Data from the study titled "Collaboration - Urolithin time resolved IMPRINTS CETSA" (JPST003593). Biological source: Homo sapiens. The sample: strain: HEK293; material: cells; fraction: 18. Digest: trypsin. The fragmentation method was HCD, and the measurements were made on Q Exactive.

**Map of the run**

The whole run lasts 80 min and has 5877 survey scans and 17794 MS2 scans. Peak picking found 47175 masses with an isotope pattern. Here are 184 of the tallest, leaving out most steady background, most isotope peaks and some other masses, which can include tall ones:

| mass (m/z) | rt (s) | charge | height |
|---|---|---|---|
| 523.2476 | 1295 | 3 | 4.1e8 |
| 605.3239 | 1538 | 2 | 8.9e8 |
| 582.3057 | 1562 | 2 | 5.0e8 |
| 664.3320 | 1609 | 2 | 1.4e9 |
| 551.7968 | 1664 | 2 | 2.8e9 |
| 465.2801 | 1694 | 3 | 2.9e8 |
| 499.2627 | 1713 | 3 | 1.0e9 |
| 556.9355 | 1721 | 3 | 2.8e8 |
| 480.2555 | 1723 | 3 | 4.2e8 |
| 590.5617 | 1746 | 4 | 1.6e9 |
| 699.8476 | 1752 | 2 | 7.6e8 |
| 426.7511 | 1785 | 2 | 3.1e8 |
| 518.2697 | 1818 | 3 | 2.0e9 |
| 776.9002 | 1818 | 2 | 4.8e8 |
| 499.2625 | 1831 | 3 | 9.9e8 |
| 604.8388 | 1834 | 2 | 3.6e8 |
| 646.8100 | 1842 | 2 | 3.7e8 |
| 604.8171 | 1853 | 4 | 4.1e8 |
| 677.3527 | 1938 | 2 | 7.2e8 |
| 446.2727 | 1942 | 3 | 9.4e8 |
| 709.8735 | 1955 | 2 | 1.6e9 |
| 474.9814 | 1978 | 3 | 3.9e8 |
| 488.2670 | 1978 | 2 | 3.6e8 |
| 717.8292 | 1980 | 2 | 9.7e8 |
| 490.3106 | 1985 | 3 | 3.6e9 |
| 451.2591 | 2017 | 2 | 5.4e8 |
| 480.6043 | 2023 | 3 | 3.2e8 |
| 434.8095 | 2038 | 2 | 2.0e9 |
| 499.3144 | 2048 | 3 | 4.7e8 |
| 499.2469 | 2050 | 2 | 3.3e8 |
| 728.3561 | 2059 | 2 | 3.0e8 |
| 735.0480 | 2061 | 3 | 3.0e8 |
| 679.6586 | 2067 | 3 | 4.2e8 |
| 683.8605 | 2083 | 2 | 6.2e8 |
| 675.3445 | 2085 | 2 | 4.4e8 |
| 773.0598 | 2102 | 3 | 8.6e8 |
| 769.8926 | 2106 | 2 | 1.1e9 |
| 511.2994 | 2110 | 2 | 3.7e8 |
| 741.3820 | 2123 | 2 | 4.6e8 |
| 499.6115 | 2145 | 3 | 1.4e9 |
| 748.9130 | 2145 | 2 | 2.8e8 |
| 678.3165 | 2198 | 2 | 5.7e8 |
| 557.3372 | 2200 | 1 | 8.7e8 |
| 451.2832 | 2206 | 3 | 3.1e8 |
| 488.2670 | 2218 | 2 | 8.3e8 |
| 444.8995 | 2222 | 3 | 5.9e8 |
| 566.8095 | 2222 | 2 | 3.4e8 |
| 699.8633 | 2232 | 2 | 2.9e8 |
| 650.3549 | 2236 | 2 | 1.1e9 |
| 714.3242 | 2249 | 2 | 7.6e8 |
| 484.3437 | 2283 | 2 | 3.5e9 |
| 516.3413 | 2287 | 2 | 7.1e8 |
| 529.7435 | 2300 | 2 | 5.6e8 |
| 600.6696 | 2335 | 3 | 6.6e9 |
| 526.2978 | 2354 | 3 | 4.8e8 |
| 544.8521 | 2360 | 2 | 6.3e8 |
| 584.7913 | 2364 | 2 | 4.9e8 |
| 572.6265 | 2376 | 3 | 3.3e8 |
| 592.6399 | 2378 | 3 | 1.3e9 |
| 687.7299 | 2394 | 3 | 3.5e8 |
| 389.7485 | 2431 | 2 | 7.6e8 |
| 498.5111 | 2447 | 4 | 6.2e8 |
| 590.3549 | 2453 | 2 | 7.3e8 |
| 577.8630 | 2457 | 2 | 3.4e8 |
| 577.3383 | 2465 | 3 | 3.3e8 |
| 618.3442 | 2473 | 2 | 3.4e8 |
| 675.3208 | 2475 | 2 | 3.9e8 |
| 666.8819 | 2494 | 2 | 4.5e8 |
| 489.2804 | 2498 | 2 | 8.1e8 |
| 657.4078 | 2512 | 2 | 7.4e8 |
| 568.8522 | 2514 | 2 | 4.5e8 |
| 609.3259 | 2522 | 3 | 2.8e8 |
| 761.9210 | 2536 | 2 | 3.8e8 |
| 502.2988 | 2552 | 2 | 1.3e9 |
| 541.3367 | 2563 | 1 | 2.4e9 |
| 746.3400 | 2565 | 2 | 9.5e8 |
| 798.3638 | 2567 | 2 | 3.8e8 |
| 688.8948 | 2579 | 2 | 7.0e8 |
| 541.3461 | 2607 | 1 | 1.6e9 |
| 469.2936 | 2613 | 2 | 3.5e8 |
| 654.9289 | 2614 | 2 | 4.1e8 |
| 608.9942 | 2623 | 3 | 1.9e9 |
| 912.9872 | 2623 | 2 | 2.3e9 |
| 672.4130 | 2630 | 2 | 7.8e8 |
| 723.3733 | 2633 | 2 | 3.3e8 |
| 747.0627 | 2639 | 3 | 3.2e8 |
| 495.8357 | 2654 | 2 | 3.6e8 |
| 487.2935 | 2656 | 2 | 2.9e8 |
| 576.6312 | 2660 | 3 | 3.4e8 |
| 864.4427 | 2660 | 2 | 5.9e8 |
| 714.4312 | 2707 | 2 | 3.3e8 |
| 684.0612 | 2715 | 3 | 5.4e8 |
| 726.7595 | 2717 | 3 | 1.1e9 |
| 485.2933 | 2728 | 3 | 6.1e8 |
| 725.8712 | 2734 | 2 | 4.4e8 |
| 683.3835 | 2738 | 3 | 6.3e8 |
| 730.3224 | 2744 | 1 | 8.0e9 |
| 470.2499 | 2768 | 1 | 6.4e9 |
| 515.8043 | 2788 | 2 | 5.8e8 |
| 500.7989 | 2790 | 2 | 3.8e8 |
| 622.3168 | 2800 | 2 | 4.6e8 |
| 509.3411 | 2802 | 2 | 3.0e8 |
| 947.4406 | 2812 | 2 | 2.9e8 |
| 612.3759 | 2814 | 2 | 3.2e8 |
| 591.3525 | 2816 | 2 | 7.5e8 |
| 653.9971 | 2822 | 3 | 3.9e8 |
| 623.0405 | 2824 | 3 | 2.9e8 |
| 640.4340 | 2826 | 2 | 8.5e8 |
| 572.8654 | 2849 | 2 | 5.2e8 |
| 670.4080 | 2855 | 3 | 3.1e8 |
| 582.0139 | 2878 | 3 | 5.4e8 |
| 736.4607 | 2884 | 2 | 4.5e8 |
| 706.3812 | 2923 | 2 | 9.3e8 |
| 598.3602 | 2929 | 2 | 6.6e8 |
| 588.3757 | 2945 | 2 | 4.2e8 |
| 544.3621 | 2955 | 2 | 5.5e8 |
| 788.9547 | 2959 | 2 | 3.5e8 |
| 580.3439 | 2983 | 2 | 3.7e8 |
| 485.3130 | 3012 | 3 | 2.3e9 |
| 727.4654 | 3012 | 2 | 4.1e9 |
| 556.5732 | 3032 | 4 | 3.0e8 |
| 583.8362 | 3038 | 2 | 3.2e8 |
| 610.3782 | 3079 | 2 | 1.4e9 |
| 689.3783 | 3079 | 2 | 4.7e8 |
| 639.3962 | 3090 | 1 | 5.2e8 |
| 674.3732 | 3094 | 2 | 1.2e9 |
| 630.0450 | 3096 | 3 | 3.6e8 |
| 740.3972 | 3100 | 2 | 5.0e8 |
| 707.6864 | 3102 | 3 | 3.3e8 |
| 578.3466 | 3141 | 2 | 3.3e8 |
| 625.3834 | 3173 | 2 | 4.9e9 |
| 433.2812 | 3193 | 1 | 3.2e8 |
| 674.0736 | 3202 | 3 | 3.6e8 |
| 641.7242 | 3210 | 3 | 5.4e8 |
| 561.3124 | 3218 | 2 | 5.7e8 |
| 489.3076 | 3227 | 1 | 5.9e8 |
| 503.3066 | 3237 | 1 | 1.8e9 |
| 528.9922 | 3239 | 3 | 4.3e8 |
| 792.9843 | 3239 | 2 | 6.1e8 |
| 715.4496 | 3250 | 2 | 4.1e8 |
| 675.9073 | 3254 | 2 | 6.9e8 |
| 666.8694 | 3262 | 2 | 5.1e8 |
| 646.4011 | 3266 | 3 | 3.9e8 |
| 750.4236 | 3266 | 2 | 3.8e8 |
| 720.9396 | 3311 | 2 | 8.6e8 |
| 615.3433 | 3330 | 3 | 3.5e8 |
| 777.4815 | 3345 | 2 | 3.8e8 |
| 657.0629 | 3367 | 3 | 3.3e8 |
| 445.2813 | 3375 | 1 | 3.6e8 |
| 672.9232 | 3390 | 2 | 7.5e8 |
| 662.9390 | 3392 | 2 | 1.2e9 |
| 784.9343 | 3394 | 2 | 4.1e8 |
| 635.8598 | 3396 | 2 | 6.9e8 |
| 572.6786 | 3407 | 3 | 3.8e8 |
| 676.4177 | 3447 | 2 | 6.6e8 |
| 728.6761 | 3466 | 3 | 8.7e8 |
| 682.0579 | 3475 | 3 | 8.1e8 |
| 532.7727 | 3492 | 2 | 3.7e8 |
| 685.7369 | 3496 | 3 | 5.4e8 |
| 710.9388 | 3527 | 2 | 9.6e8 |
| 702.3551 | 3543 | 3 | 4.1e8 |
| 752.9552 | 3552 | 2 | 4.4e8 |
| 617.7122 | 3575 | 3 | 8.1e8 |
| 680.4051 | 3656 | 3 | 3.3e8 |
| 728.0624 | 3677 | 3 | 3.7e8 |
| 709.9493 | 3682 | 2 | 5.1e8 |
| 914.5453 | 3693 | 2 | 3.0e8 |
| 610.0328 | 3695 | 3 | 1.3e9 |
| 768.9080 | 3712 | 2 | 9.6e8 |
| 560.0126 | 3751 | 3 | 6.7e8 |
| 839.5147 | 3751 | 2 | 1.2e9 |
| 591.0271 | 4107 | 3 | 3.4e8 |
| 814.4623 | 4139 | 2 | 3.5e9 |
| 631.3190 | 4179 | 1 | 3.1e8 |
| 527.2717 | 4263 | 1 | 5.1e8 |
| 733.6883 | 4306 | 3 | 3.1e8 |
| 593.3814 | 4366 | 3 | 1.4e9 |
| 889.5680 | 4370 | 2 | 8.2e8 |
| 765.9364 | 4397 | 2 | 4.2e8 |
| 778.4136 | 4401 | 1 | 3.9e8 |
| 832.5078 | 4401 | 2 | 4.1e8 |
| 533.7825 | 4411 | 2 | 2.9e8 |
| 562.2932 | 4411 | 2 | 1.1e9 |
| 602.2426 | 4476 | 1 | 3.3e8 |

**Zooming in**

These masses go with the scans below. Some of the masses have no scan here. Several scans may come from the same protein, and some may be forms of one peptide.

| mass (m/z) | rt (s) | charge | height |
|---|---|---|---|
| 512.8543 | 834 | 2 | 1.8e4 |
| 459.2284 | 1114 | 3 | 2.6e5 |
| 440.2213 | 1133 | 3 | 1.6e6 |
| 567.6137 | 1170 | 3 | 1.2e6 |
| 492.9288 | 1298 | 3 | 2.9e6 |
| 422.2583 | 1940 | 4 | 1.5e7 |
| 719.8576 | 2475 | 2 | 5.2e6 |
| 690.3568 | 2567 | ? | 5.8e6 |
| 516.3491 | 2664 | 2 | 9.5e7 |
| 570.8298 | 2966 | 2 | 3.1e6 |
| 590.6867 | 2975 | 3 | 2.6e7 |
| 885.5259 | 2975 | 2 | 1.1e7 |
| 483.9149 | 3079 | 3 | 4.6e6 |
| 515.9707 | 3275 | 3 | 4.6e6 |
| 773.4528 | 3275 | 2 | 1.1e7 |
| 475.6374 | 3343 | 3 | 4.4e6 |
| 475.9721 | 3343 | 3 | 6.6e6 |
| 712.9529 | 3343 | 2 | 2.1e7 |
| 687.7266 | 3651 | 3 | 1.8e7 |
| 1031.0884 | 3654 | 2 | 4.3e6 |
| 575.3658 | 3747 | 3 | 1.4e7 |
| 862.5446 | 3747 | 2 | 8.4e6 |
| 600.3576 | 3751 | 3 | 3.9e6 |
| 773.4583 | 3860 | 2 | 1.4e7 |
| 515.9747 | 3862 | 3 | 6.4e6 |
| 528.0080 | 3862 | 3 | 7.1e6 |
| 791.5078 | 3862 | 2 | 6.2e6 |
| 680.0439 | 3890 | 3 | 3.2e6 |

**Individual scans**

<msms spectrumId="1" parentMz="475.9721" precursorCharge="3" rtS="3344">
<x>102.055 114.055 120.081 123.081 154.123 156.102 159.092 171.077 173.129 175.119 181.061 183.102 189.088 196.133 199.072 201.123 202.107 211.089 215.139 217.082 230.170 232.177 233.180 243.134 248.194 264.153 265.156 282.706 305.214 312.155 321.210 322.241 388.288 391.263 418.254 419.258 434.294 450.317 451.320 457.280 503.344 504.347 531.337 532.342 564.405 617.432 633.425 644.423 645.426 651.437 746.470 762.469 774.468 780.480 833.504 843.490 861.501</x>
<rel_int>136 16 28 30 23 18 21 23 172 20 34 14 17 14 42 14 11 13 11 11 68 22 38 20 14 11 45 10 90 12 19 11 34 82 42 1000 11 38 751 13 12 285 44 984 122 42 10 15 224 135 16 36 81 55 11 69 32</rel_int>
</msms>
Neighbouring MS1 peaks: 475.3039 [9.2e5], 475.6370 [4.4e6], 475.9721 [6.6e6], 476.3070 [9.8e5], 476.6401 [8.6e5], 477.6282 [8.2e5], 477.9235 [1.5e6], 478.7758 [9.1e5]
Matches:
#1 [TMTpro]-NLLESLK[TMTpro] at M+1	high
Source protein: Poly(A) RNA polymerase, mitochondrial (MTPAP, Q9NVV4)
Fragment assignments: immonium E (102.055) | internal SL-CO (173.129) | internal ES-CO (189.088) | internal ES-H2O (199.072) | internal SL (201.123) | internal LE-CO (215.139) | internal ES (217.082) | internal LE (243.134) | y2^2 (282.706) | whole tag (305.214) | a1 (391.263) | b1 (419.258) | y1-NH3 (434.294) | y1 (451.320) | a2 (504.347) | b2 (532.342) | y2 (564.405) | a3 (617.432) | y3-H2O (633.425) | b3 (645.426) | y3 (651.437) | a4 (746.470) | y4-H2O (762.469) | b4 (774.468) | y4 (780.480) | a5 (833.504) | b5-H2O (843.490) | b5 (861.501)

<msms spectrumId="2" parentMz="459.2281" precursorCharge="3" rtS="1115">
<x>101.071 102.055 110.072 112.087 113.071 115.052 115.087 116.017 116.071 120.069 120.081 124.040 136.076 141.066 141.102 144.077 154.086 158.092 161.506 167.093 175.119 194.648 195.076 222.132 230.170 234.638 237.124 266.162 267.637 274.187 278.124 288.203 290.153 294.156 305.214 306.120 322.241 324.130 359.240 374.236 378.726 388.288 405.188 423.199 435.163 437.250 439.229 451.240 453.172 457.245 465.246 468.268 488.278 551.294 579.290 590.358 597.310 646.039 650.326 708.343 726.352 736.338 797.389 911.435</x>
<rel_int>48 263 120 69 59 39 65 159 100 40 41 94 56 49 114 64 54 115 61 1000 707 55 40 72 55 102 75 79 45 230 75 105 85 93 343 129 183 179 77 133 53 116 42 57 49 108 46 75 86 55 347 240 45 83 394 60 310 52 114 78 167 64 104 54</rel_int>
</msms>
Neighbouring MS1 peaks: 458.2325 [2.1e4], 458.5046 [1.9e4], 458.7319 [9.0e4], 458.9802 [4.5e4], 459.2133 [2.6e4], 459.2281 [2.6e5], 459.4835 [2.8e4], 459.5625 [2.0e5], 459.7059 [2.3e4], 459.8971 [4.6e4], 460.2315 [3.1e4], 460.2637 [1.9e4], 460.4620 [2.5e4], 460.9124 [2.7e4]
Matches:
#1 [TMTpro]-C[Carbamidomethyl]NAEEH[Carbamidomethyl]VR	fairly high
Source protein: Lysosome-associated membrane glycoprotein 1 (LAMP1, P11279)
Fragment assignments: immonium E (102.055) | immonium H (110.072) | immonium R-NH3 (112.087) | y1-NH3 (158.092) | y1 (175.119) | y3^2 (234.638) | internal H[Carbamidomethyl]V-CO (266.162) | y2 (274.187) | y4-H2O^2 (290.153) | internal H[Carbamidomethyl]V (294.156) | whole tag (305.214) | internal EH[Carbamidomethyl]-H2O (306.120) | internal EH[Carbamidomethyl] (324.130) | internal EH[Carbamidomethyl]V-H2O (405.188) | internal EH[Carbamidomethyl]V (423.199) | internal EEH[Carbamidomethyl]-H2O (435.163) | a1 (437.250) | y3-NH3 (451.240) | internal EEH[Carbamidomethyl] (453.172) | b1 (465.246) | y3 (468.268) | a2 (551.294) | b2 (579.290) | y4 (597.310) | b3 (650.326) | y5-H2O (708.343) | y5 (726.352) | y6 (797.389) | y7 (911.435)

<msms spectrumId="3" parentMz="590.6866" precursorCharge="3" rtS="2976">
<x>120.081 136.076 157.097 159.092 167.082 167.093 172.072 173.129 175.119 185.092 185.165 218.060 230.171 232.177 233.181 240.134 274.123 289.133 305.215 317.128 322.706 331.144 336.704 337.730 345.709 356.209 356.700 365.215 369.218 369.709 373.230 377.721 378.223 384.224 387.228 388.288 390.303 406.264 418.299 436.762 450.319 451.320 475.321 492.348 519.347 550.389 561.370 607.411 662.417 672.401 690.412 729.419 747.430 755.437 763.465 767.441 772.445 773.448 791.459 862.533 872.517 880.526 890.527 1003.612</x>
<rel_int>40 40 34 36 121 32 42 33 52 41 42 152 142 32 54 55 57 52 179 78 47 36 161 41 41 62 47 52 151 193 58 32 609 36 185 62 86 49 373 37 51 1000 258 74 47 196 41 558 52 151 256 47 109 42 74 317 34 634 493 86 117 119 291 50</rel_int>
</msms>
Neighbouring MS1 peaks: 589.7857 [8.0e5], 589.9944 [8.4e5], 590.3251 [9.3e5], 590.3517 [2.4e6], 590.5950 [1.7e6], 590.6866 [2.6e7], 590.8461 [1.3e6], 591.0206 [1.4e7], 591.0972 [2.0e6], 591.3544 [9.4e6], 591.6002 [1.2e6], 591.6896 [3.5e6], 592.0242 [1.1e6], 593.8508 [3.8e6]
Matches:
#1 [TMTpro]-LGNTTVIC[Carbamidomethyl]GVK[TMTpro]	high
Source protein: Exosome complex component RRP43 (EXOSC8, Q96B26)
Fragment assignments: internal GV (157.097) | internal GN (172.072) | internal C[Carbamidomethyl]G (218.060) | internal IC[Carbamidomethyl] (274.123) | whole tag (305.215) | internal C[Carbamidomethyl]GV (317.128) | internal IC[Carbamidomethyl]G (331.144) | y4^2 (384.224) | a1 (390.303) | b1 (418.299) | y1 (451.320) | b2 (475.321) | y2 (550.389) | a3 (561.370) | y3 (607.411) | a4 (662.417) | b4-H2O (672.401) | b4 (690.412) | a5 (763.465) | y4 (767.441) | b5-H2O (773.448) | b5 (791.459) | a6 (862.533) | b6-H2O (872.517) | y5 (880.526) | b6 (890.527) | b7 (1003.612)

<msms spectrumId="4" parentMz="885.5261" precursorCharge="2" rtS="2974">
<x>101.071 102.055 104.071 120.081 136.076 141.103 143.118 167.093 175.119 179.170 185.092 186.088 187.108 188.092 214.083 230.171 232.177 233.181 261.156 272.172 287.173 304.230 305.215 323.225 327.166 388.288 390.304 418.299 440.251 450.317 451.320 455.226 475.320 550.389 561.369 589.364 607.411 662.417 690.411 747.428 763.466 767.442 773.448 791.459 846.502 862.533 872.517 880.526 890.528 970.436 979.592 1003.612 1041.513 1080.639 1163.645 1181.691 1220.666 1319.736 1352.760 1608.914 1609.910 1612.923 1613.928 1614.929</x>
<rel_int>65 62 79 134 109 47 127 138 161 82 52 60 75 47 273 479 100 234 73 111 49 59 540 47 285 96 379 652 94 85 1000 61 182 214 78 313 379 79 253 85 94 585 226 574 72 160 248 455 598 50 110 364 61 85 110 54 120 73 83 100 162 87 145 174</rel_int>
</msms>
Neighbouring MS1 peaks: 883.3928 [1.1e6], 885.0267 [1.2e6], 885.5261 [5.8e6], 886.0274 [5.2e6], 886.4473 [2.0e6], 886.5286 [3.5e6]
The same neutral mass as scan 3, at another charge and at about the same time. Recurring here: that scan's b5, b6, b7, y1, y2, y3, y4 and y5.
Matches:
#1 [TMTpro]-LGNTTVIC[Carbamidomethyl]GVK[TMTpro]	high
Source protein: Exosome complex component RRP43 (EXOSC8, Q96B26)
Fragment assignments: whole tag (305.215) | a1 (390.304) | b1 (418.299) | y1 (451.320) | b2 (475.320) | y2 (550.389) | a3 (561.369) | b3 (589.364) | y3 (607.411) | a4 (662.417) | b4 (690.411) | a5 (763.466) | y4 (767.442) | b5-H2O (773.448) | b5 (791.459) | a6 (862.533) | b6-H2O (872.517) | y5 (880.526) | b6 (890.528) | y6 (979.592) | b7 (1003.612) | y7 (1080.639) | b8 (1163.645) | y8 (1181.691) | b9 (1220.666) | b10 (1319.736) | y10 (1352.760)

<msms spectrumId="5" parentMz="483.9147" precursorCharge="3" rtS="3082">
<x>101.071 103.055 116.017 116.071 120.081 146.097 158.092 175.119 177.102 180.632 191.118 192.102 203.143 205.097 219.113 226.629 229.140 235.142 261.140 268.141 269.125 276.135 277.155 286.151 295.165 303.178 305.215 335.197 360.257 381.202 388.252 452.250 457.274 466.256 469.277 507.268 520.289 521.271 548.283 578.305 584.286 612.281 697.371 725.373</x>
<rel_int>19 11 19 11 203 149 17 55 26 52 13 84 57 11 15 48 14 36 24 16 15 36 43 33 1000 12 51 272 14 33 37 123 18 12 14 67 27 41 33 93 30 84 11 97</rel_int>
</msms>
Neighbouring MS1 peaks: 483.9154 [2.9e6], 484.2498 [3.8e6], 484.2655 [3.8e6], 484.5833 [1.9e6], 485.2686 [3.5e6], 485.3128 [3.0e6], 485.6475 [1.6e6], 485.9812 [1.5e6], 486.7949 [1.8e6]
Matches:
#1 [TMTpro]-M[Oxidation]C[Carbamidomethyl]LFAGFQR	high
Source protein: Heterogeneous nuclear ribonucleoprotein U (HNRNPU, Q00839)
Fragment assignments: immonium Q (101.071) | immonium F (120.081) | y1-NH3 (158.092) | y1 (175.119) | internal FAG (276.135) | y2-NH3 (286.151) | y2 (303.178) | whole tag (305.215) | b1 (452.250) | y4 (507.268) | b2-CH4SO (548.283) | y5 (578.305) | a2 (584.286) | b2 (612.281) | a3 (697.371) | p^2 (725.373)

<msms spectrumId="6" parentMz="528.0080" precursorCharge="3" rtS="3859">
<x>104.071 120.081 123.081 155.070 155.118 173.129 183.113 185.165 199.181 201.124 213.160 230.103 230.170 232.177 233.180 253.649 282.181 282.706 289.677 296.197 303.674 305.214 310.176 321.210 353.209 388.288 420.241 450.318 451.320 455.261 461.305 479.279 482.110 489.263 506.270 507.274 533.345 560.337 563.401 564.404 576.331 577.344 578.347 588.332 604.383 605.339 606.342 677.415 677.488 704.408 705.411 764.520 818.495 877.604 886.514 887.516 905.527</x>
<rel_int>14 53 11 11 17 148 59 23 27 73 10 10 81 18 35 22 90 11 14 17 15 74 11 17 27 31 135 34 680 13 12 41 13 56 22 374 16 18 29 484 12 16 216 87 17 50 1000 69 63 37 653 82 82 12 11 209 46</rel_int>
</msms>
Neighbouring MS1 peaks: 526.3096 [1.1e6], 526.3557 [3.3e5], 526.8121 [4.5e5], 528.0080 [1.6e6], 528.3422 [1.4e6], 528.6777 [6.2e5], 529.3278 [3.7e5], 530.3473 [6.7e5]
Matches:
#1 [TMTpro]-DSVVLSLLK[TMTpro]	high
Source protein: Centromere/kinetochore protein zw10 homolog (ZW10, O43264)
Fragment assignments: internal LS-CO (173.129) | internal LS-H2O (183.113) | internal VL-CO (185.165) | internal LS (201.124) | internal VL (213.160) | y2^2 (282.706) | whole tag (305.214) | b1 (420.241) | y1 (451.320) | a2 (479.279) | b2-H2O (489.263) | b2 (507.274) | y2 (564.404) | a3 (578.347) | b3-H2O (588.332) | b3 (606.342) | a4 (677.415) | y3 (677.488) | b4 (705.411) | y4 (764.520) | b5 (818.495) | y5 (877.604) | b6-H2O (887.516) | b6 (905.527)

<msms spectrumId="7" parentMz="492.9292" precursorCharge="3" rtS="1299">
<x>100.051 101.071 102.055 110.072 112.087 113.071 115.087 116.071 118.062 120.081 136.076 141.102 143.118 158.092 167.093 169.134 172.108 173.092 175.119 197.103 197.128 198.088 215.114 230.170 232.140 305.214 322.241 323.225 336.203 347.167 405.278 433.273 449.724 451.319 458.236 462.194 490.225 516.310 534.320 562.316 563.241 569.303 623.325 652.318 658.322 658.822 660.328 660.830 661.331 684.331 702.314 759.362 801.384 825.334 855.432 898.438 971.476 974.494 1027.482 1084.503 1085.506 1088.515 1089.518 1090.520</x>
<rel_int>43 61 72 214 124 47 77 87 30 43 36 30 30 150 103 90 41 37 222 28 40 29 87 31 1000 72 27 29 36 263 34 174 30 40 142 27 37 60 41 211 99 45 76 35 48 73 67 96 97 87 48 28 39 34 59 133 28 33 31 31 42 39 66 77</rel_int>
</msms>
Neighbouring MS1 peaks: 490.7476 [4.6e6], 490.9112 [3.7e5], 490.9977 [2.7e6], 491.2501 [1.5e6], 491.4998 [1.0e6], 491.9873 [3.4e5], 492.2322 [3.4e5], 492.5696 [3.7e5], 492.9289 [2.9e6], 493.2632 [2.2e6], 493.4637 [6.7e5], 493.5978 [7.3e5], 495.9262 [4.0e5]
Matches:
#1 [TMTpro]-QEPVRTDDGR	high
Source protein: Rho-related GTP-binding protein RhoB (RHOB, P62745)
Fragment assignments: immonium Q (101.071) | immonium E (102.055) | immonium R-NH3 (112.087) | y1-NH3 (158.092) | internal PV-CO (169.134) | y1 (175.119) | internal PV (197.128) | y2-NH3 (215.114) | y2 (232.140) | whole tag (305.214) | y3 (347.167) | a1 (405.278) | b1 (433.273) | y8-NH3^2 (449.724) | y8^2 (458.236) | y4 (462.194) | a2 (534.320) | b2 (562.316) | y5 (563.241) | internal PVRTD (569.303) | b8^2 (623.325) | internal PVRTDD (684.331) | y6-NH3 (702.314) | y7-NH3 (801.384) | y8-NH3 (898.438) | y9-NH3 (1027.482)

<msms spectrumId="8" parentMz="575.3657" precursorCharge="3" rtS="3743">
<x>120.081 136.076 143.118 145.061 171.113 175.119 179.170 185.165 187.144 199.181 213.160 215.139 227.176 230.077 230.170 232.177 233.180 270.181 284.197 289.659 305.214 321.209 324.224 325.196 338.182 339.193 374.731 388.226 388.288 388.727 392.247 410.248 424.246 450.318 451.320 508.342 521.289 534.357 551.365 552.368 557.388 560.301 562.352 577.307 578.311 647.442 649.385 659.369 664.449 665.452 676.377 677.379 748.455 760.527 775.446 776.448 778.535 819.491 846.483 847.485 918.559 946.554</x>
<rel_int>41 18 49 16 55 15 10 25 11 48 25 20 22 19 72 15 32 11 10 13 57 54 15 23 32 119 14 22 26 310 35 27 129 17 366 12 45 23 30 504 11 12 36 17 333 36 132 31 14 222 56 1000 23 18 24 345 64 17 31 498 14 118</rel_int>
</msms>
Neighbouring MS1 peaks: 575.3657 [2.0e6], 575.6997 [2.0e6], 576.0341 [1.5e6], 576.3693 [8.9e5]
Matches:
#1 [TMTpro]-SEGVVAVLLTK[TMTpro]	high
Source protein: Fatty acid synthase (FASN, P49327)
Fragment assignments: internal VA-CO (143.118) | internal VA (171.113) | internal VL-CO (185.165) | internal LT-CO (187.144) | internal LL-CO (199.181) | internal VL (213.160) | internal LT (215.139) | internal LL (227.176) | internal VVA (270.181) | internal AVL (284.197) | whole tag (305.214) | y3-H2O^2 (324.224) | b1 (392.247) | y1 (451.320) | b2 (521.289) | y2-H2O (534.357) | y2 (552.368) | b3-H2O (560.301) | b3 (578.311) | y3-H2O (647.442) | a4 (649.385) | b4-H2O (659.369) | y3 (665.452) | b4 (677.379) | a5 (748.455) | y4-H2O (760.527) | b5 (776.448) | y4 (778.535) | a6 (819.491) | b6 (847.485) | a7 (918.559) | b7 (946.554)

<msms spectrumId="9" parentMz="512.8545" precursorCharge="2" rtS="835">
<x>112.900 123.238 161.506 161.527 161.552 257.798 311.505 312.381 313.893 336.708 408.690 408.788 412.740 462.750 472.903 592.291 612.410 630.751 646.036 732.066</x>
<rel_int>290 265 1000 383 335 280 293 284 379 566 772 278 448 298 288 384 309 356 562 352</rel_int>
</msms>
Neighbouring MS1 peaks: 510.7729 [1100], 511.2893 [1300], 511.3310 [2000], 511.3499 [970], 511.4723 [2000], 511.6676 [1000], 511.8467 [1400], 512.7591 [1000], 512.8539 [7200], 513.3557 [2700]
Matches: no peptide assigned

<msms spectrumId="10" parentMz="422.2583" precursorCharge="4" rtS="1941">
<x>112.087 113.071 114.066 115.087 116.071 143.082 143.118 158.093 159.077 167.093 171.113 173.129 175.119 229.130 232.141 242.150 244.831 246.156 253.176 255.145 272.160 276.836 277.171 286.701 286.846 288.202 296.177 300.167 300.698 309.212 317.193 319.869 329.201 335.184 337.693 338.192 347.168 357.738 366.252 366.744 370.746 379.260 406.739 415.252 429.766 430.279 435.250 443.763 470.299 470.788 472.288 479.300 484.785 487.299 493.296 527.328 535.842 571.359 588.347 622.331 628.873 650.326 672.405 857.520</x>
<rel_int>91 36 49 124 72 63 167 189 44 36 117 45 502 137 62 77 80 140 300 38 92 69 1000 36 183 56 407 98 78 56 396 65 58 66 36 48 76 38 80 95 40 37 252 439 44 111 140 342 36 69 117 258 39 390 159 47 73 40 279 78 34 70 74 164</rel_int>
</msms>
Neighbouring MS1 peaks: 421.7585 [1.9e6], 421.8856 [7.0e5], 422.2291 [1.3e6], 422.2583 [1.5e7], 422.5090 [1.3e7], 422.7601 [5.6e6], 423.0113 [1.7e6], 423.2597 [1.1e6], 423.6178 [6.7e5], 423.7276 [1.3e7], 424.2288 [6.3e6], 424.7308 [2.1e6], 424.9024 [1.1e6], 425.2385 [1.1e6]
Matches:
#1 [TMTpro]-RRPN[Deamidated]GVITGLAAR	high
Source protein: UAP56-interacting factor (FYTTD1, Q96QD9)
Fragment assignments: immonium R-NH3 (112.087) | internal AA-CO (115.087) | internal AA (143.082) | internal GL-CO (143.118) | y1-NH3 (158.093) | internal TG (159.077) | internal GL (171.113) | y1 (175.119) | y2-NH3 (229.130) | internal GLA (242.150) | y2 (246.156) | internal ITG (272.160) | b4^3 (277.171) | b5^3 (296.177) | y3-NH3 (300.167) | b2-NH3^2 (300.698) | b2^2 (309.212) | y3 (317.193) | b6^3 (329.201) | b3^2 (357.738) | b4-NH3^2 (406.739) | b4^2 (415.252) | y4 (430.279) | b5-NH3^2 (435.250) | b5^2 (443.763) | b6-NH3^2 (484.785) | y5 (487.299) | b6^2 (493.296) | y6 (588.347) | b9^2 (628.873) | y9 (857.520)

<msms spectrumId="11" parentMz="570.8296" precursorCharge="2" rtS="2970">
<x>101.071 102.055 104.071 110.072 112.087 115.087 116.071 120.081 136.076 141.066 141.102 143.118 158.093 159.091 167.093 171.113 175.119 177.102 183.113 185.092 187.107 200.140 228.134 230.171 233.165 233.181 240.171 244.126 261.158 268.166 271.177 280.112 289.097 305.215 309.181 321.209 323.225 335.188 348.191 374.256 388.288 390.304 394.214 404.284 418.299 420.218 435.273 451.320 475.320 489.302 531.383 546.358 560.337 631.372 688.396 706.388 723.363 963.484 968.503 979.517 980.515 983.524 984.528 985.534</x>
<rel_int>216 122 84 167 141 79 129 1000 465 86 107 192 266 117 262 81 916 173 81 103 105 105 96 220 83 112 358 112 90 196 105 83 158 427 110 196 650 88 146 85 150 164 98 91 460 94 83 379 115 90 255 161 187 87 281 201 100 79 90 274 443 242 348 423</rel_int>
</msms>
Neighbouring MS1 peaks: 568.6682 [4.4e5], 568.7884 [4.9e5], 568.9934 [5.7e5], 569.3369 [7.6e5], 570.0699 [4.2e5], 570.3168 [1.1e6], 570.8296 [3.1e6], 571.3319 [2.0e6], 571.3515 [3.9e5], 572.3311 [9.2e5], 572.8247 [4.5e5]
Matches:
#1 [TMTpro]-IGAC[Carbamidomethyl]FLR	fairly high
Source protein: Rho guanine nucleotide exchange factor 40 (ARHGEF40, Q8TER5)
Fragment assignments: immonium R-NH3 (112.087) | immonium F (120.081) | y1-NH3 (158.093) | y1 (175.119) | y2-NH3 (271.177) | internal GAC[Carbamidomethyl] (289.097) | whole tag (305.215) | a1 (390.304) | b1 (418.299) | y3 (435.273) | b2 (475.320) | b3 (546.358) | b4 (706.388) | y6 (723.363)

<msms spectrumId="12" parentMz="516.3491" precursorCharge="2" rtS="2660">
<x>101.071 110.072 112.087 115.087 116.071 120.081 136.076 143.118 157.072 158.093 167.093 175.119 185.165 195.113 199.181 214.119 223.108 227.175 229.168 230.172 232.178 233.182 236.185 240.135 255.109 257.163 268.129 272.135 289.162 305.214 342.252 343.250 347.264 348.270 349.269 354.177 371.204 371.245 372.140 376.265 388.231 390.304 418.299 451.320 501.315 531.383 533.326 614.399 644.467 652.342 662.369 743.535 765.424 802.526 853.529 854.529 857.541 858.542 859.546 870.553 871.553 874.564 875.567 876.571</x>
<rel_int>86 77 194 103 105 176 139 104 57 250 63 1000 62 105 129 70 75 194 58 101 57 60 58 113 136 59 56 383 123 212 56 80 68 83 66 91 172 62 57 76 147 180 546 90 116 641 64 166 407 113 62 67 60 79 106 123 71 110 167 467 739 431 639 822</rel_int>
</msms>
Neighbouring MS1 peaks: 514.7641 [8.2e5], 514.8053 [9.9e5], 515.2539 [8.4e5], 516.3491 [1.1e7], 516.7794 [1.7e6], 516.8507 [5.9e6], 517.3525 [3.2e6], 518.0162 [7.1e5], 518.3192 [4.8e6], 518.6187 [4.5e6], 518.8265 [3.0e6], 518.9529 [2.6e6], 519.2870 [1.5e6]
Matches:
#1 [TMTpro]-ILLVGGR	fairly high
Source protein: Kelch-like protein 34 (KLHL34, Q8N239)
Fragment assignments: immonium R-NH3 (112.087) | y1-NH3 (158.093) | y1 (175.119) | internal VGG (214.119) | y3-NH3 (272.135) | y3 (289.162) | whole tag (305.214) | y4-NH3 (371.204) | y4 (388.231) | a1 (390.304) | b1 (418.299) | y5 (501.315) | b2 (531.383) | y6 (614.399) | b3 (644.467) | b4 (743.535)

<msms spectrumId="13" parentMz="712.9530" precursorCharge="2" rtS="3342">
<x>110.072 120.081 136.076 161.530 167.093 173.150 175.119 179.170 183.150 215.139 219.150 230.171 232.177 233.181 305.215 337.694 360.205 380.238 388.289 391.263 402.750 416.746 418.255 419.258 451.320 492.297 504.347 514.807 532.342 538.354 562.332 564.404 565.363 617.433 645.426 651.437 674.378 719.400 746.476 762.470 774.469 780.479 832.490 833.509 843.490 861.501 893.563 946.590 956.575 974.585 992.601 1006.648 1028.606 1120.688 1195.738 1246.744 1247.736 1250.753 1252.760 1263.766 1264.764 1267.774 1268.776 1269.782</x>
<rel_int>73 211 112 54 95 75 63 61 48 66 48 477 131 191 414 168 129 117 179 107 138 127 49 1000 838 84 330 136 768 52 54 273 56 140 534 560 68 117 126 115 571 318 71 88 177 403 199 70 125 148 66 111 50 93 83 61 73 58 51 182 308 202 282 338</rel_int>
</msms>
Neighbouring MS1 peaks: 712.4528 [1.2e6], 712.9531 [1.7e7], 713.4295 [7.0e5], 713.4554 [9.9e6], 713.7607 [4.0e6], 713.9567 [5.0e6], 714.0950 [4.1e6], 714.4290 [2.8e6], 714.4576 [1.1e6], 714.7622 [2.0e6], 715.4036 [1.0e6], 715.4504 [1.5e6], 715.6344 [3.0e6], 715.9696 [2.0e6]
Matches:
#1 [TMTpro]-NLLESLK[TMTpro]	high
Source protein: Poly(A) RNA polymerase, mitochondrial (MTPAP, Q9NVV4)
Fragment assignments: whole tag (305.215) | a1 (391.263) | b1 (419.258) | y1 (451.320) | a2 (504.347) | b2 (532.342) | y2 (564.404) | a3 (617.433) | b3 (645.426) | y3 (651.437) | a4 (746.476) | y4-H2O (762.470) | b4 (774.469) | y4 (780.479) | a5 (833.509) | b5-H2O (843.490) | b5 (861.501) | y5 (893.563) | a6 (946.590) | b6-H2O (956.575) | b6 (974.585) | y6 (1006.648)

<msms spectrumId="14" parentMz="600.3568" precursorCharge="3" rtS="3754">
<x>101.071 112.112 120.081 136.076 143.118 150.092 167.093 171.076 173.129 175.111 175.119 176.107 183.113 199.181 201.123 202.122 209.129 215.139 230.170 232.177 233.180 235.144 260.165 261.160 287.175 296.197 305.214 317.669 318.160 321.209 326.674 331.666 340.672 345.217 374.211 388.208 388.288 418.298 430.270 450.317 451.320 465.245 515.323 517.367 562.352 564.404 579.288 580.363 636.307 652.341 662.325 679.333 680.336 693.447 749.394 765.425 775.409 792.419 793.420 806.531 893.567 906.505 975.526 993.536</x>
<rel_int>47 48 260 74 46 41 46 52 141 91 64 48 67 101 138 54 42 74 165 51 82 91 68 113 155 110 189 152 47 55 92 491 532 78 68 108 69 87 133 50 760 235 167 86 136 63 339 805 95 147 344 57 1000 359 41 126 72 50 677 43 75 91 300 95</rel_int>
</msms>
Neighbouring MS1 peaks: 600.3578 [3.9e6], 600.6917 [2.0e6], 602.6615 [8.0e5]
Matches:
#1 [TMTpro]-C[Carbamidomethyl]NTLISLIEK[TMTpro]	high
Source protein: SWI/SNF-related matrix-associated actin-dependent regulator of chromatin subfamily A member 1 (SMARCA1, P28370)
Fragment assignments: internal IS-CO (173.129) | internal IS-H2O (183.113) | internal IS (201.123) | internal TL (215.139) | whole tag (305.214) | y1 (451.320) | b1 (465.245) | y2-H2O (562.352) | b2 (579.288) | y2 (580.363) | a3 (652.341) | b3-H2O (662.325) | b3 (680.336) | y3 (693.447) | a4 (765.425) | b4-H2O (775.409) | b4 (793.420) | y4 (806.531) | y5 (893.567) | b5 (906.505) | b6-H2O (975.526) | b6 (993.536)

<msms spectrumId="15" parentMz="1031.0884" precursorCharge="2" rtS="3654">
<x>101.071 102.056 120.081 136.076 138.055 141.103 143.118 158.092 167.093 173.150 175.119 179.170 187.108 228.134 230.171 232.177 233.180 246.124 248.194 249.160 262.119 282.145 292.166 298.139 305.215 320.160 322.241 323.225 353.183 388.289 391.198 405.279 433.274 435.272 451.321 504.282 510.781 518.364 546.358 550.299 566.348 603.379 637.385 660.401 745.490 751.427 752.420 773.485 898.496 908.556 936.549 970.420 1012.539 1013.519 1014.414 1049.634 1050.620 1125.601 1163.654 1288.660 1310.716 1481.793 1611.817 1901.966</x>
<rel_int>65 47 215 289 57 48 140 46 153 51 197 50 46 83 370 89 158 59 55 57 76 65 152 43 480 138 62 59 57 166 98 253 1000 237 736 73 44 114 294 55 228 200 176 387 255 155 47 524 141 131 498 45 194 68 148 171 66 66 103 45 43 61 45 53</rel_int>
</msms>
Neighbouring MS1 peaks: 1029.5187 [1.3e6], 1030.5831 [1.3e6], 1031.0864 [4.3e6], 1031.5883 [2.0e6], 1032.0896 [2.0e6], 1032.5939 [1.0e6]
Matches:
#1 [TMTpro]-QLGGLYINFNADK[TMTpro]	high
Source protein: Deoxynucleotidyltransferase terminal-interacting protein 2 (DNTTIP2, Q5QJE6)
Fragment assignments: immonium Q (101.071) | immonium F (120.081) | immonium Y (136.076) | internal IN (228.134) | internal NF (262.119) | whole tag (305.215) | internal YIN (391.198) | a1 (405.279) | b1 (433.274) | y1 (451.321) | internal LYIN (504.282) | a2 (518.364) | b2 (546.358) | y2 (566.348) | b3 (603.379) | y3 (637.385) | b4 (660.401) | a5 (745.490) | y4 (751.427) | b5 (773.485) | y5 (898.496) | a6 (908.556) | b6 (936.549) | y6 (1012.539) | b7 (1049.634)

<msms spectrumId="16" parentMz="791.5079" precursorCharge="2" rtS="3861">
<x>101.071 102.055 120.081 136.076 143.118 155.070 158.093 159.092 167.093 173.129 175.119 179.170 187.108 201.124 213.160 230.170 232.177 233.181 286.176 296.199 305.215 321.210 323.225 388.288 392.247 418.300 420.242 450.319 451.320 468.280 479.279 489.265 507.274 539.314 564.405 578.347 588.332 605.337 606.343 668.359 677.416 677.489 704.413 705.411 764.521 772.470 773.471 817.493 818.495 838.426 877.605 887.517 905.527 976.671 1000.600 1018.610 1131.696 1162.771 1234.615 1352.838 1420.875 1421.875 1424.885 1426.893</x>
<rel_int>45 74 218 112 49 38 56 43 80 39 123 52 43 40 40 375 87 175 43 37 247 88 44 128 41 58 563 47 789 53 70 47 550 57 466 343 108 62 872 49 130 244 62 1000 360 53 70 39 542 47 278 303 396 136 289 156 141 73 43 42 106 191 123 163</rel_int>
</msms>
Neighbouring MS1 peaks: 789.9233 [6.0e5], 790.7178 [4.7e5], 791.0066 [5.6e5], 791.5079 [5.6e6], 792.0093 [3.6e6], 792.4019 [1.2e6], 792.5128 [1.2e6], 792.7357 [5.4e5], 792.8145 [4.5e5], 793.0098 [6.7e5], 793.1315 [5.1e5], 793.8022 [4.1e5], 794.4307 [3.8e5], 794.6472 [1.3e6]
Same neutral mass as scan 6, in a different charge state and at about the same time. The peaks in common include scan 6's b4, b5, b6, y1, y2, y3, y4 and y5.
Matches:
#1 [TMTpro]-DSVVLSLLK[TMTpro]	high
Source protein: Centromere/kinetochore protein zw10 homolog (ZW10, O43264)
Fragment assignments: internal LS-CO (173.129) | internal SV (187.108) | internal LS (201.124) | internal VL (213.160) | internal SVV (286.176) | whole tag (305.215) | a1 (392.247) | b1 (420.242) | y1 (451.320) | a2 (479.279) | b2-H2O (489.265) | b2 (507.274) | y2 (564.405) | a3 (578.347) | b3-H2O (588.332) | b3 (606.343) | a4 (677.416) | y3 (677.489) | b4 (705.411) | y4 (764.521) | b5 (818.495) | y5 (877.605) | b6-H2O (887.517) | b6 (905.527) | y6 (976.671) | b7-H2O (1000.600) | b7 (1018.610) | b8 (1131.696) | y8 (1162.771)

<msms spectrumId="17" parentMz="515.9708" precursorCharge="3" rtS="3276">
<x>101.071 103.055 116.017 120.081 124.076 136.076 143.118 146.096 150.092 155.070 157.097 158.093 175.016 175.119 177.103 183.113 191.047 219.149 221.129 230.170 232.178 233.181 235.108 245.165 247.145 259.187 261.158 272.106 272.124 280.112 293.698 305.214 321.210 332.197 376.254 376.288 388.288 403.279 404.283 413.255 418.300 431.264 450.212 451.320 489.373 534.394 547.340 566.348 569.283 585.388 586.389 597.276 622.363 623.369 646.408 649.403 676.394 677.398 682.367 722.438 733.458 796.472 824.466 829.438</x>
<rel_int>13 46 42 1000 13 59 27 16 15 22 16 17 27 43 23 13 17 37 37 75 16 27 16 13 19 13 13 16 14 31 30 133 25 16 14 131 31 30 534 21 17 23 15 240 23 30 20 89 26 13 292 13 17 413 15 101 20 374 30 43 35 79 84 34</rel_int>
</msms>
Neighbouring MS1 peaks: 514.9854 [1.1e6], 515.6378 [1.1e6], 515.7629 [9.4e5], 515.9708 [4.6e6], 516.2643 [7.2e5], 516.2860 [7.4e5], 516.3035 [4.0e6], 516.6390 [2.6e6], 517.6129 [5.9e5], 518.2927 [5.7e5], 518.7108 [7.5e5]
Matches:
#1 [TMTpro]-VIC[Carbamidomethyl]FVGDK[TMTpro]	high
Source protein: SWI/SNF-related matrix-associated actin-dependent regulator of chromatin subfamily A member 1 (SMARCA1, P28370)
Fragment assignments: immonium F (120.081) | internal VG (157.097) | internal FV-CO (219.149) | internal FV (247.145) | internal VGD (272.124) | whole tag (305.214) | a1 (376.288) | b1 (404.283) | y1 (451.320) | a2 (489.373) | y2 (566.348) | y3 (623.369) | a3 (649.403) | b3 (677.398) | y4 (722.438) | a4 (796.472) | b4 (824.466)

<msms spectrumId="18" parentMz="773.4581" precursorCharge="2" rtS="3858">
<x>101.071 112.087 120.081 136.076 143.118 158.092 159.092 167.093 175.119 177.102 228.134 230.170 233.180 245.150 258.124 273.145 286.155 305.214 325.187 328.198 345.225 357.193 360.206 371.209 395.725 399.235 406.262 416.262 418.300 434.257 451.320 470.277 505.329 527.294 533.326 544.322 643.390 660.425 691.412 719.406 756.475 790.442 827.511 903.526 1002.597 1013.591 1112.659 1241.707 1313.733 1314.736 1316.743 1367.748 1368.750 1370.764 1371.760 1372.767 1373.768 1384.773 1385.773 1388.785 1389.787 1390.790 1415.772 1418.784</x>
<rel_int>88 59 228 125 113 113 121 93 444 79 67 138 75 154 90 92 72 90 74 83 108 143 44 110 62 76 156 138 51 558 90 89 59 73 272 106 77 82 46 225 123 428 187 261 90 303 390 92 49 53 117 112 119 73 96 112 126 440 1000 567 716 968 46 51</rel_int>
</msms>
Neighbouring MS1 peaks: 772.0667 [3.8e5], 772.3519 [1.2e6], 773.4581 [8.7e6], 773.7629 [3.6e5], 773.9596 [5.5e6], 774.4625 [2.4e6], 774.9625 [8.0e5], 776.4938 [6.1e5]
Matches:
#1 [TMTpro]-EVWALVQAGIR	high
Source protein: Fatty acid synthase (FASN, P49327)
Fragment assignments: immonium Q (101.071) | immonium R-NH3 (112.087) | y1-NH3 (158.092) | immonium W (159.092) | y1 (175.119) | whole tag (305.214) | y3-NH3 (328.198) | y3 (345.225) | internal VWA (357.193) | internal WAL (371.209) | y4-NH3 (399.235) | a1 (406.262) | y4 (416.262) | b1 (434.257) | internal VWAL (470.277) | a2 (505.329) | y5-NH3 (527.294) | b2 (533.326) | y5 (544.322) | y6 (643.390) | a3 (691.412) | b3 (719.406) | y7 (756.475) | b4 (790.442) | y8 (827.511) | b5 (903.526) | b6 (1002.597) | y9 (1013.591) | y10 (1112.659)

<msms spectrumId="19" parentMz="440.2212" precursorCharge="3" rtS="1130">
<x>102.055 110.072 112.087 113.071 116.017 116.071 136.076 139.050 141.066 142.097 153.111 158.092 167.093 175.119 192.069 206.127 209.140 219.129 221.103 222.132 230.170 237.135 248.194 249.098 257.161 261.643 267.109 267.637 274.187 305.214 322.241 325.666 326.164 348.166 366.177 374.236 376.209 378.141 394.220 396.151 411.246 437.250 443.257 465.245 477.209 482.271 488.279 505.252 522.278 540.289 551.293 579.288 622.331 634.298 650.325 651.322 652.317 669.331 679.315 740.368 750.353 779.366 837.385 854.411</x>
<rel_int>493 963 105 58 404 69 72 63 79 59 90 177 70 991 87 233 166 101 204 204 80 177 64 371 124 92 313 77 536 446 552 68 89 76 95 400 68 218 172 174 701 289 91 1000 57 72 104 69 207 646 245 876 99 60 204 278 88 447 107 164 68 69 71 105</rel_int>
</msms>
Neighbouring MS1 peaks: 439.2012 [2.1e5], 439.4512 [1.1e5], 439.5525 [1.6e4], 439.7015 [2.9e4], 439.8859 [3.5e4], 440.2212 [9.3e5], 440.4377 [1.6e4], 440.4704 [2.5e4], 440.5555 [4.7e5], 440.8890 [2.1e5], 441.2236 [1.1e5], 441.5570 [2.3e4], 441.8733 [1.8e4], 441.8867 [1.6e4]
Relative to scan 2, this peptide measures about 57.02 Da lighter. Shared peaks include scan 2's b1, b2, b3, y1 and y2. Moved by the same mass, divided by the ion's charge: that scan's y3 to 411.246, y3^2 to 206.127, y4 to 540.289, y5 to 669.331, y6 to 740.368.
Matches:
#1 [TMTpro]-C[Carbamidomethyl]NAEEHVR	high
Source protein: Lysosome-associated membrane glycoprotein 1 (LAMP1, P11279)
Fragment assignments: immonium E (102.055) | immonium H (110.072) | immonium R-NH3 (112.087) | y1-NH3 (158.092) | y1 (175.119) | y3^2 (206.127) | internal HV-CO (209.140) | internal HV (237.135) | internal EH-H2O (249.098) | y2-NH3 (257.161) | y4-H2O^2 (261.643) | internal EH (267.109) | y2 (274.187) | whole tag (305.214) | y5-H2O^2 (326.164) | internal EHV-H2O (348.166) | internal EHV (366.177) | internal EEH-H2O (378.141) | y3-NH3 (394.220) | internal EEH (396.151) | y3 (411.246) | a1 (437.250) | b1 (465.245) | y4-H2O (522.278) | y4 (540.289) | a2 (551.293) | b2 (579.288) | a3 (622.331) | b3 (650.325) | y5-H2O (651.322) | y5 (669.331) | y6 (740.368) | b4 (779.366) | y7-NH3 (837.385) | y7 (854.411)

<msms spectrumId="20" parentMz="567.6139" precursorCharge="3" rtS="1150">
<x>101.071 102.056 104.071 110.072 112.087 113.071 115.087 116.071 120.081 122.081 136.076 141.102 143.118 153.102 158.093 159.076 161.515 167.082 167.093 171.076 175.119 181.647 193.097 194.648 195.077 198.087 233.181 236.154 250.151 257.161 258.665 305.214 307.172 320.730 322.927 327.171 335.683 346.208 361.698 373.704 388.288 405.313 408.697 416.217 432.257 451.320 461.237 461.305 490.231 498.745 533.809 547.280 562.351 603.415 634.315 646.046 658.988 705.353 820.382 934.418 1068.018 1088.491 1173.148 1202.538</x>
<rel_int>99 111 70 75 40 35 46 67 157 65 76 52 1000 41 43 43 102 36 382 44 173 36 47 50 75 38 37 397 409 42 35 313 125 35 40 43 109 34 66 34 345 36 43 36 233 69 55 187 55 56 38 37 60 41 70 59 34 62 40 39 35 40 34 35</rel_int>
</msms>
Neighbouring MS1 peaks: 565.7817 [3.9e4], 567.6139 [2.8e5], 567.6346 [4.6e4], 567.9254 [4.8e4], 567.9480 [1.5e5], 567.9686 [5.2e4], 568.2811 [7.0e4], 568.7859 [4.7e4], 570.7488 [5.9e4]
Matches:
#1 [TMTpro]-H[Carbamidomethyl]NGPNDASDGTVR	fairly high
Source protein: Heterogeneous nuclear ribonucleoprotein H3 (HNRNPH3, P31942)
Fragment assignments: immonium H (110.072) | immonium R-NH3 (112.087) | y1-NH3 (158.093) | y1 (175.119) | b1^2 (250.151) | y2-NH3 (257.161) | whole tag (305.214) | b2^2 (307.172) | b3-NH3^2 (327.171) | b3^2 (335.683) | y4 (432.257) | b6-NH3^2 (490.231) | b6^2 (498.745) | y5 (547.280) | y6 (634.315) | y7 (705.353) | y8 (820.382) | y9 (934.418) | y11 (1088.491) | y12 (1202.538)

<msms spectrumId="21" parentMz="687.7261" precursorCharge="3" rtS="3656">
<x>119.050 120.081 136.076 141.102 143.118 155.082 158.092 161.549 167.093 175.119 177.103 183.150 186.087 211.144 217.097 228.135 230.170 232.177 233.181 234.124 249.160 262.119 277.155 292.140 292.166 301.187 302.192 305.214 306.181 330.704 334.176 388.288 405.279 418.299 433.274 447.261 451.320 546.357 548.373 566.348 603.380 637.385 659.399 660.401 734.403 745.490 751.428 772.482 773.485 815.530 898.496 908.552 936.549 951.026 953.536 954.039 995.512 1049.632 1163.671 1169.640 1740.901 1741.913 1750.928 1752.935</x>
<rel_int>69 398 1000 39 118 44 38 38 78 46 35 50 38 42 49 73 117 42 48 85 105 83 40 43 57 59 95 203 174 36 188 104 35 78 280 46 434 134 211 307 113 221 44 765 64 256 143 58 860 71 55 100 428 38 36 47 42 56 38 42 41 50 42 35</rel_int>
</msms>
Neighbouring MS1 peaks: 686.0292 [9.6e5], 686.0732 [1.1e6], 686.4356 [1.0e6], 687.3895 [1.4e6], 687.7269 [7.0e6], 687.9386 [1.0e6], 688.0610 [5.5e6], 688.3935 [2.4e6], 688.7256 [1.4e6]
Same neutral mass as scan 15, in a different charge state and at about the same time. Recurring here: scan 15's b5, b6, b7, y1, y2, y3, y4 and y5.
Matches:
#1 [TMTpro]-QLGGLYINFNADK[TMTpro]	high
Source protein: Deoxynucleotidyltransferase terminal-interacting protein 2 (DNTTIP2, Q5QJE6)
Fragment assignments: immonium F (120.081) | immonium Y (136.076) | internal NA-CO (158.092) | internal NA (186.087) | internal IN (228.135) | internal NF-CO (234.124) | internal LY-CO (249.160) | internal NF (262.119) | internal LY (277.155) | whole tag (305.214) | internal GLY (334.176) | a1 (405.279) | b1 (433.274) | internal GLYI (447.261) | y1 (451.320) | b2 (546.357) | y2 (566.348) | b3 (603.380) | y3 (637.385) | b4 (660.401) | y4-NH3 (734.403) | a5 (745.490) | y4 (751.428) | b5 (773.485) | y5 (898.496) | a6 (908.552) | b6 (936.549) | y6-NH3 (995.512) | b7 (1049.632) | b8 (1163.671)

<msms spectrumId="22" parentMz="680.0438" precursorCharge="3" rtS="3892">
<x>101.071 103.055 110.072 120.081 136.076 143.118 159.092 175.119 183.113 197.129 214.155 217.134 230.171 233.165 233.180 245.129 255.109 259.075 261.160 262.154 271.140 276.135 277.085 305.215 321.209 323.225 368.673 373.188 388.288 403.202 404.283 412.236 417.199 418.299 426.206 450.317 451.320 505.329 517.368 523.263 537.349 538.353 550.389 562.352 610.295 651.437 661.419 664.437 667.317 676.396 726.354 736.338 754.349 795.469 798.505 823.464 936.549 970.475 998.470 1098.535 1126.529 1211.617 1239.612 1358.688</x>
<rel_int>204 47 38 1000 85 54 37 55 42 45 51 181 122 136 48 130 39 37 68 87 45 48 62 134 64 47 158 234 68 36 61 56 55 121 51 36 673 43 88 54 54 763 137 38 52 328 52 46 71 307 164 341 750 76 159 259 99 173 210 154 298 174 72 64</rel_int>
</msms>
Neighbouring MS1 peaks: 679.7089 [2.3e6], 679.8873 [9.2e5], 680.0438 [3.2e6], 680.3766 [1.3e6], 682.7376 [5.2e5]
Matches:
#1 [TMTpro]-ISGNFLM[Oxidation]EFQ[Deamidated]VK[TMTpro]	fairly high
Source protein: Poly(A) RNA polymerase, mitochondrial (MTPAP, Q9NVV4)
Fragment assignments: immonium F (120.081) | whole tag (305.215) | b1 (418.299) | y1 (451.320) | b2 (505.329) | y2 (550.389) | b3 (562.352) | y3-H2O (661.419) | b4 (676.396) | a5 (795.469) | b5 (823.464) | b6 (936.549)

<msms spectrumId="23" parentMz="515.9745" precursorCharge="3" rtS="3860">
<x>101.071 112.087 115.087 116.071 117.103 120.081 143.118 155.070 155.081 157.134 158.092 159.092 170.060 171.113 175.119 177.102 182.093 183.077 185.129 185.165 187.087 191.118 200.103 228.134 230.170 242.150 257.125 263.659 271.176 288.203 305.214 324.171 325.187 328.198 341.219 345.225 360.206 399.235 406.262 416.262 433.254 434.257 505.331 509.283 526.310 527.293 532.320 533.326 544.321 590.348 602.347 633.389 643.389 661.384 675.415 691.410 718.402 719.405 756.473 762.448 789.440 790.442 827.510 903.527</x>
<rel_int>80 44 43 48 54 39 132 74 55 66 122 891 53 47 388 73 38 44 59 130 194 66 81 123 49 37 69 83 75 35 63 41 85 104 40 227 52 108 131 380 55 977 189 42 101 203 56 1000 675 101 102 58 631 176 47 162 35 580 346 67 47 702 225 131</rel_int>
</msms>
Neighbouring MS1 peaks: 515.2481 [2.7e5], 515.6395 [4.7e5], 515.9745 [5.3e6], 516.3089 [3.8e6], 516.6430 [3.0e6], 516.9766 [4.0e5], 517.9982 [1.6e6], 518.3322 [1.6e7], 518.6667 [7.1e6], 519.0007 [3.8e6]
The same neutral mass as scan 18, in a different charge state and at about the same time. The peaks in common include that scan's b5, y1, y3, y4, y5, y6, y7 and y8.
Matches:
#1 [TMTpro]-EVWALVQAGIR	high
Source protein: Fatty acid synthase (FASN, P49327)
Fragment assignments: immonium Q (101.071) | immonium R-NH3 (112.087) | internal GI-CO (143.118) | internal AL-CO (157.134) | y1-NH3 (158.092) | immonium W (159.092) | internal GI (171.113) | y1 (175.119) | internal AL (185.129) | internal QA (200.103) | internal VQ (228.134) | internal AGI (242.150) | internal QAG (257.125) | y2-NH3 (271.176) | y2 (288.203) | whole tag (305.214) | y3-NH3 (328.198) | internal LVQ (341.219) | y3 (345.225) | y4-NH3 (399.235) | a1 (406.262) | y4 (416.262) | b1 (434.257) | a2 (505.331) | y5-NH3 (527.293) | b2 (533.326) | y5 (544.321) | y6 (643.389) | a3 (691.410) | b3 (719.405) | y7 (756.473) | a4 (762.448) | b4 (790.442) | y8 (827.510) | b5 (903.527)

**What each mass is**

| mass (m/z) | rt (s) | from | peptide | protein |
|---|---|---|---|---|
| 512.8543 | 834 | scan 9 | unlabelled | - |
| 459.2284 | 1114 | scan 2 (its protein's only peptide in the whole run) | [TMTpro]-C[Carbamidomethyl]NAEEH[Carbamidomethyl]VR | LAMP1 (rests on one peptide) |
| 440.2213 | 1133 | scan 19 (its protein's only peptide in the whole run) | [TMTpro]-C[Carbamidomethyl]NAEEHVR | LAMP1 (rests on one peptide) |
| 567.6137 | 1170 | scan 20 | [TMTpro]-H[Carbamidomethyl]NGPNDASDGTVR | HNRNPH3 |
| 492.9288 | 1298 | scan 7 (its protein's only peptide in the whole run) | [TMTpro]-QEPVRTDDGR | RHOB (rests on one peptide) |
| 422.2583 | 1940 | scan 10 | [TMTpro]-RRPN[Deamidated]GVITGLAAR | FYTTD1 |
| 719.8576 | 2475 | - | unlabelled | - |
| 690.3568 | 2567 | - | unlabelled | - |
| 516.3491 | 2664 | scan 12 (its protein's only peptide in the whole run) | [TMTpro]-ILLVGGR | KLHL34 (rests on one peptide) |
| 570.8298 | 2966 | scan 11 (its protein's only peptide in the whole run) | [TMTpro]-IGAC[Carbamidomethyl]FLR | ARHGEF40 (rests on one peptide) |
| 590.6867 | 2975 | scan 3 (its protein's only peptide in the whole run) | [TMTpro]-LGNTTVIC[Carbamidomethyl]GVK[TMTpro] | EXOSC8 (rests on one peptide) |
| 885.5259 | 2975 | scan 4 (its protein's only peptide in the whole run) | [TMTpro]-LGNTTVIC[Carbamidomethyl]GVK[TMTpro] | EXOSC8 (rests on one peptide) |
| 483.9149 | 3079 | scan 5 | [TMTpro]-M[Oxidation]C[Carbamidomethyl]LFAGFQR | HNRNPU |
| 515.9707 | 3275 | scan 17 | [TMTpro]-VIC[Carbamidomethyl]FVGDK[TMTpro] | SMARCA1 |
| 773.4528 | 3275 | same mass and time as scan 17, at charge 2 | [TMTpro]-VIC[Carbamidomethyl]FVGDK[TMTpro] | SMARCA1 |
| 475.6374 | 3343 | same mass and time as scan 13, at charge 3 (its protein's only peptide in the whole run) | [TMTpro]-NLLESLK[TMTpro] | MTPAP (rests on one peptide) |
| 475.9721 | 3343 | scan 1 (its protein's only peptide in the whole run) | [TMTpro]-NLLESLK[TMTpro] at M+1 | MTPAP (rests on one peptide) |
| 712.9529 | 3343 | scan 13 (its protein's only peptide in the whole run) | [TMTpro]-NLLESLK[TMTpro] | MTPAP (rests on one peptide) |
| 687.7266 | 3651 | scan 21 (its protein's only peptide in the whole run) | [TMTpro]-QLGGLYINFNADK[TMTpro] | DNTTIP2 (rests on one peptide) |
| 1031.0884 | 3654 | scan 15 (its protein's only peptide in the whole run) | [TMTpro]-QLGGLYINFNADK[TMTpro] | DNTTIP2 (rests on one peptide) |
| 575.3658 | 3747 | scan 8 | [TMTpro]-SEGVVAVLLTK[TMTpro] | FASN |
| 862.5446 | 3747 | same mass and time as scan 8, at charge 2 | [TMTpro]-SEGVVAVLLTK[TMTpro] | FASN |
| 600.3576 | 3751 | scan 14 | [TMTpro]-C[Carbamidomethyl]NTLISLIEK[TMTpro] | SMARCA1 |
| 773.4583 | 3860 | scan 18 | [TMTpro]-EVWALVQAGIR | FASN |
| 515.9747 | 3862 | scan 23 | [TMTpro]-EVWALVQAGIR | FASN |
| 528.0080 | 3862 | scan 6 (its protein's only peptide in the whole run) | [TMTpro]-DSVVLSLLK[TMTpro] | ZW10 (rests on one peptide) |
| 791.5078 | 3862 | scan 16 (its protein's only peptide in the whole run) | [TMTpro]-DSVVLSLLK[TMTpro] | ZW10 (rests on one peptide) |
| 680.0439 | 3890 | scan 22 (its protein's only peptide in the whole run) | [TMTpro]-ISGNFLM[Oxidation]EFQ[Deamidated]VK[TMTpro] | MTPAP (rests on one peptide) |

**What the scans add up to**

- Scans 1, 13 and 22: 2 peptides of Poly(A) RNA polymerase, mitochondrial (MTPAP, Q9NVV4). These scans cover residues 261-272 and 556-562 of its 582 residues.
- Scans 8, 18 and 23: 2 peptides of Fatty acid synthase (FASN, P49327). These scans cover residues 225-235 and 1809-1819 of its 2511 residues.
- Scans 14 and 17: 2 peptides of SWI/SNF-related matrix-associated actin-dependent regulator of chromatin subfamily A member 1 (SMARCA1, P28370). These scans cover residues 260-267 and 1004-1013 of its 1042 residues.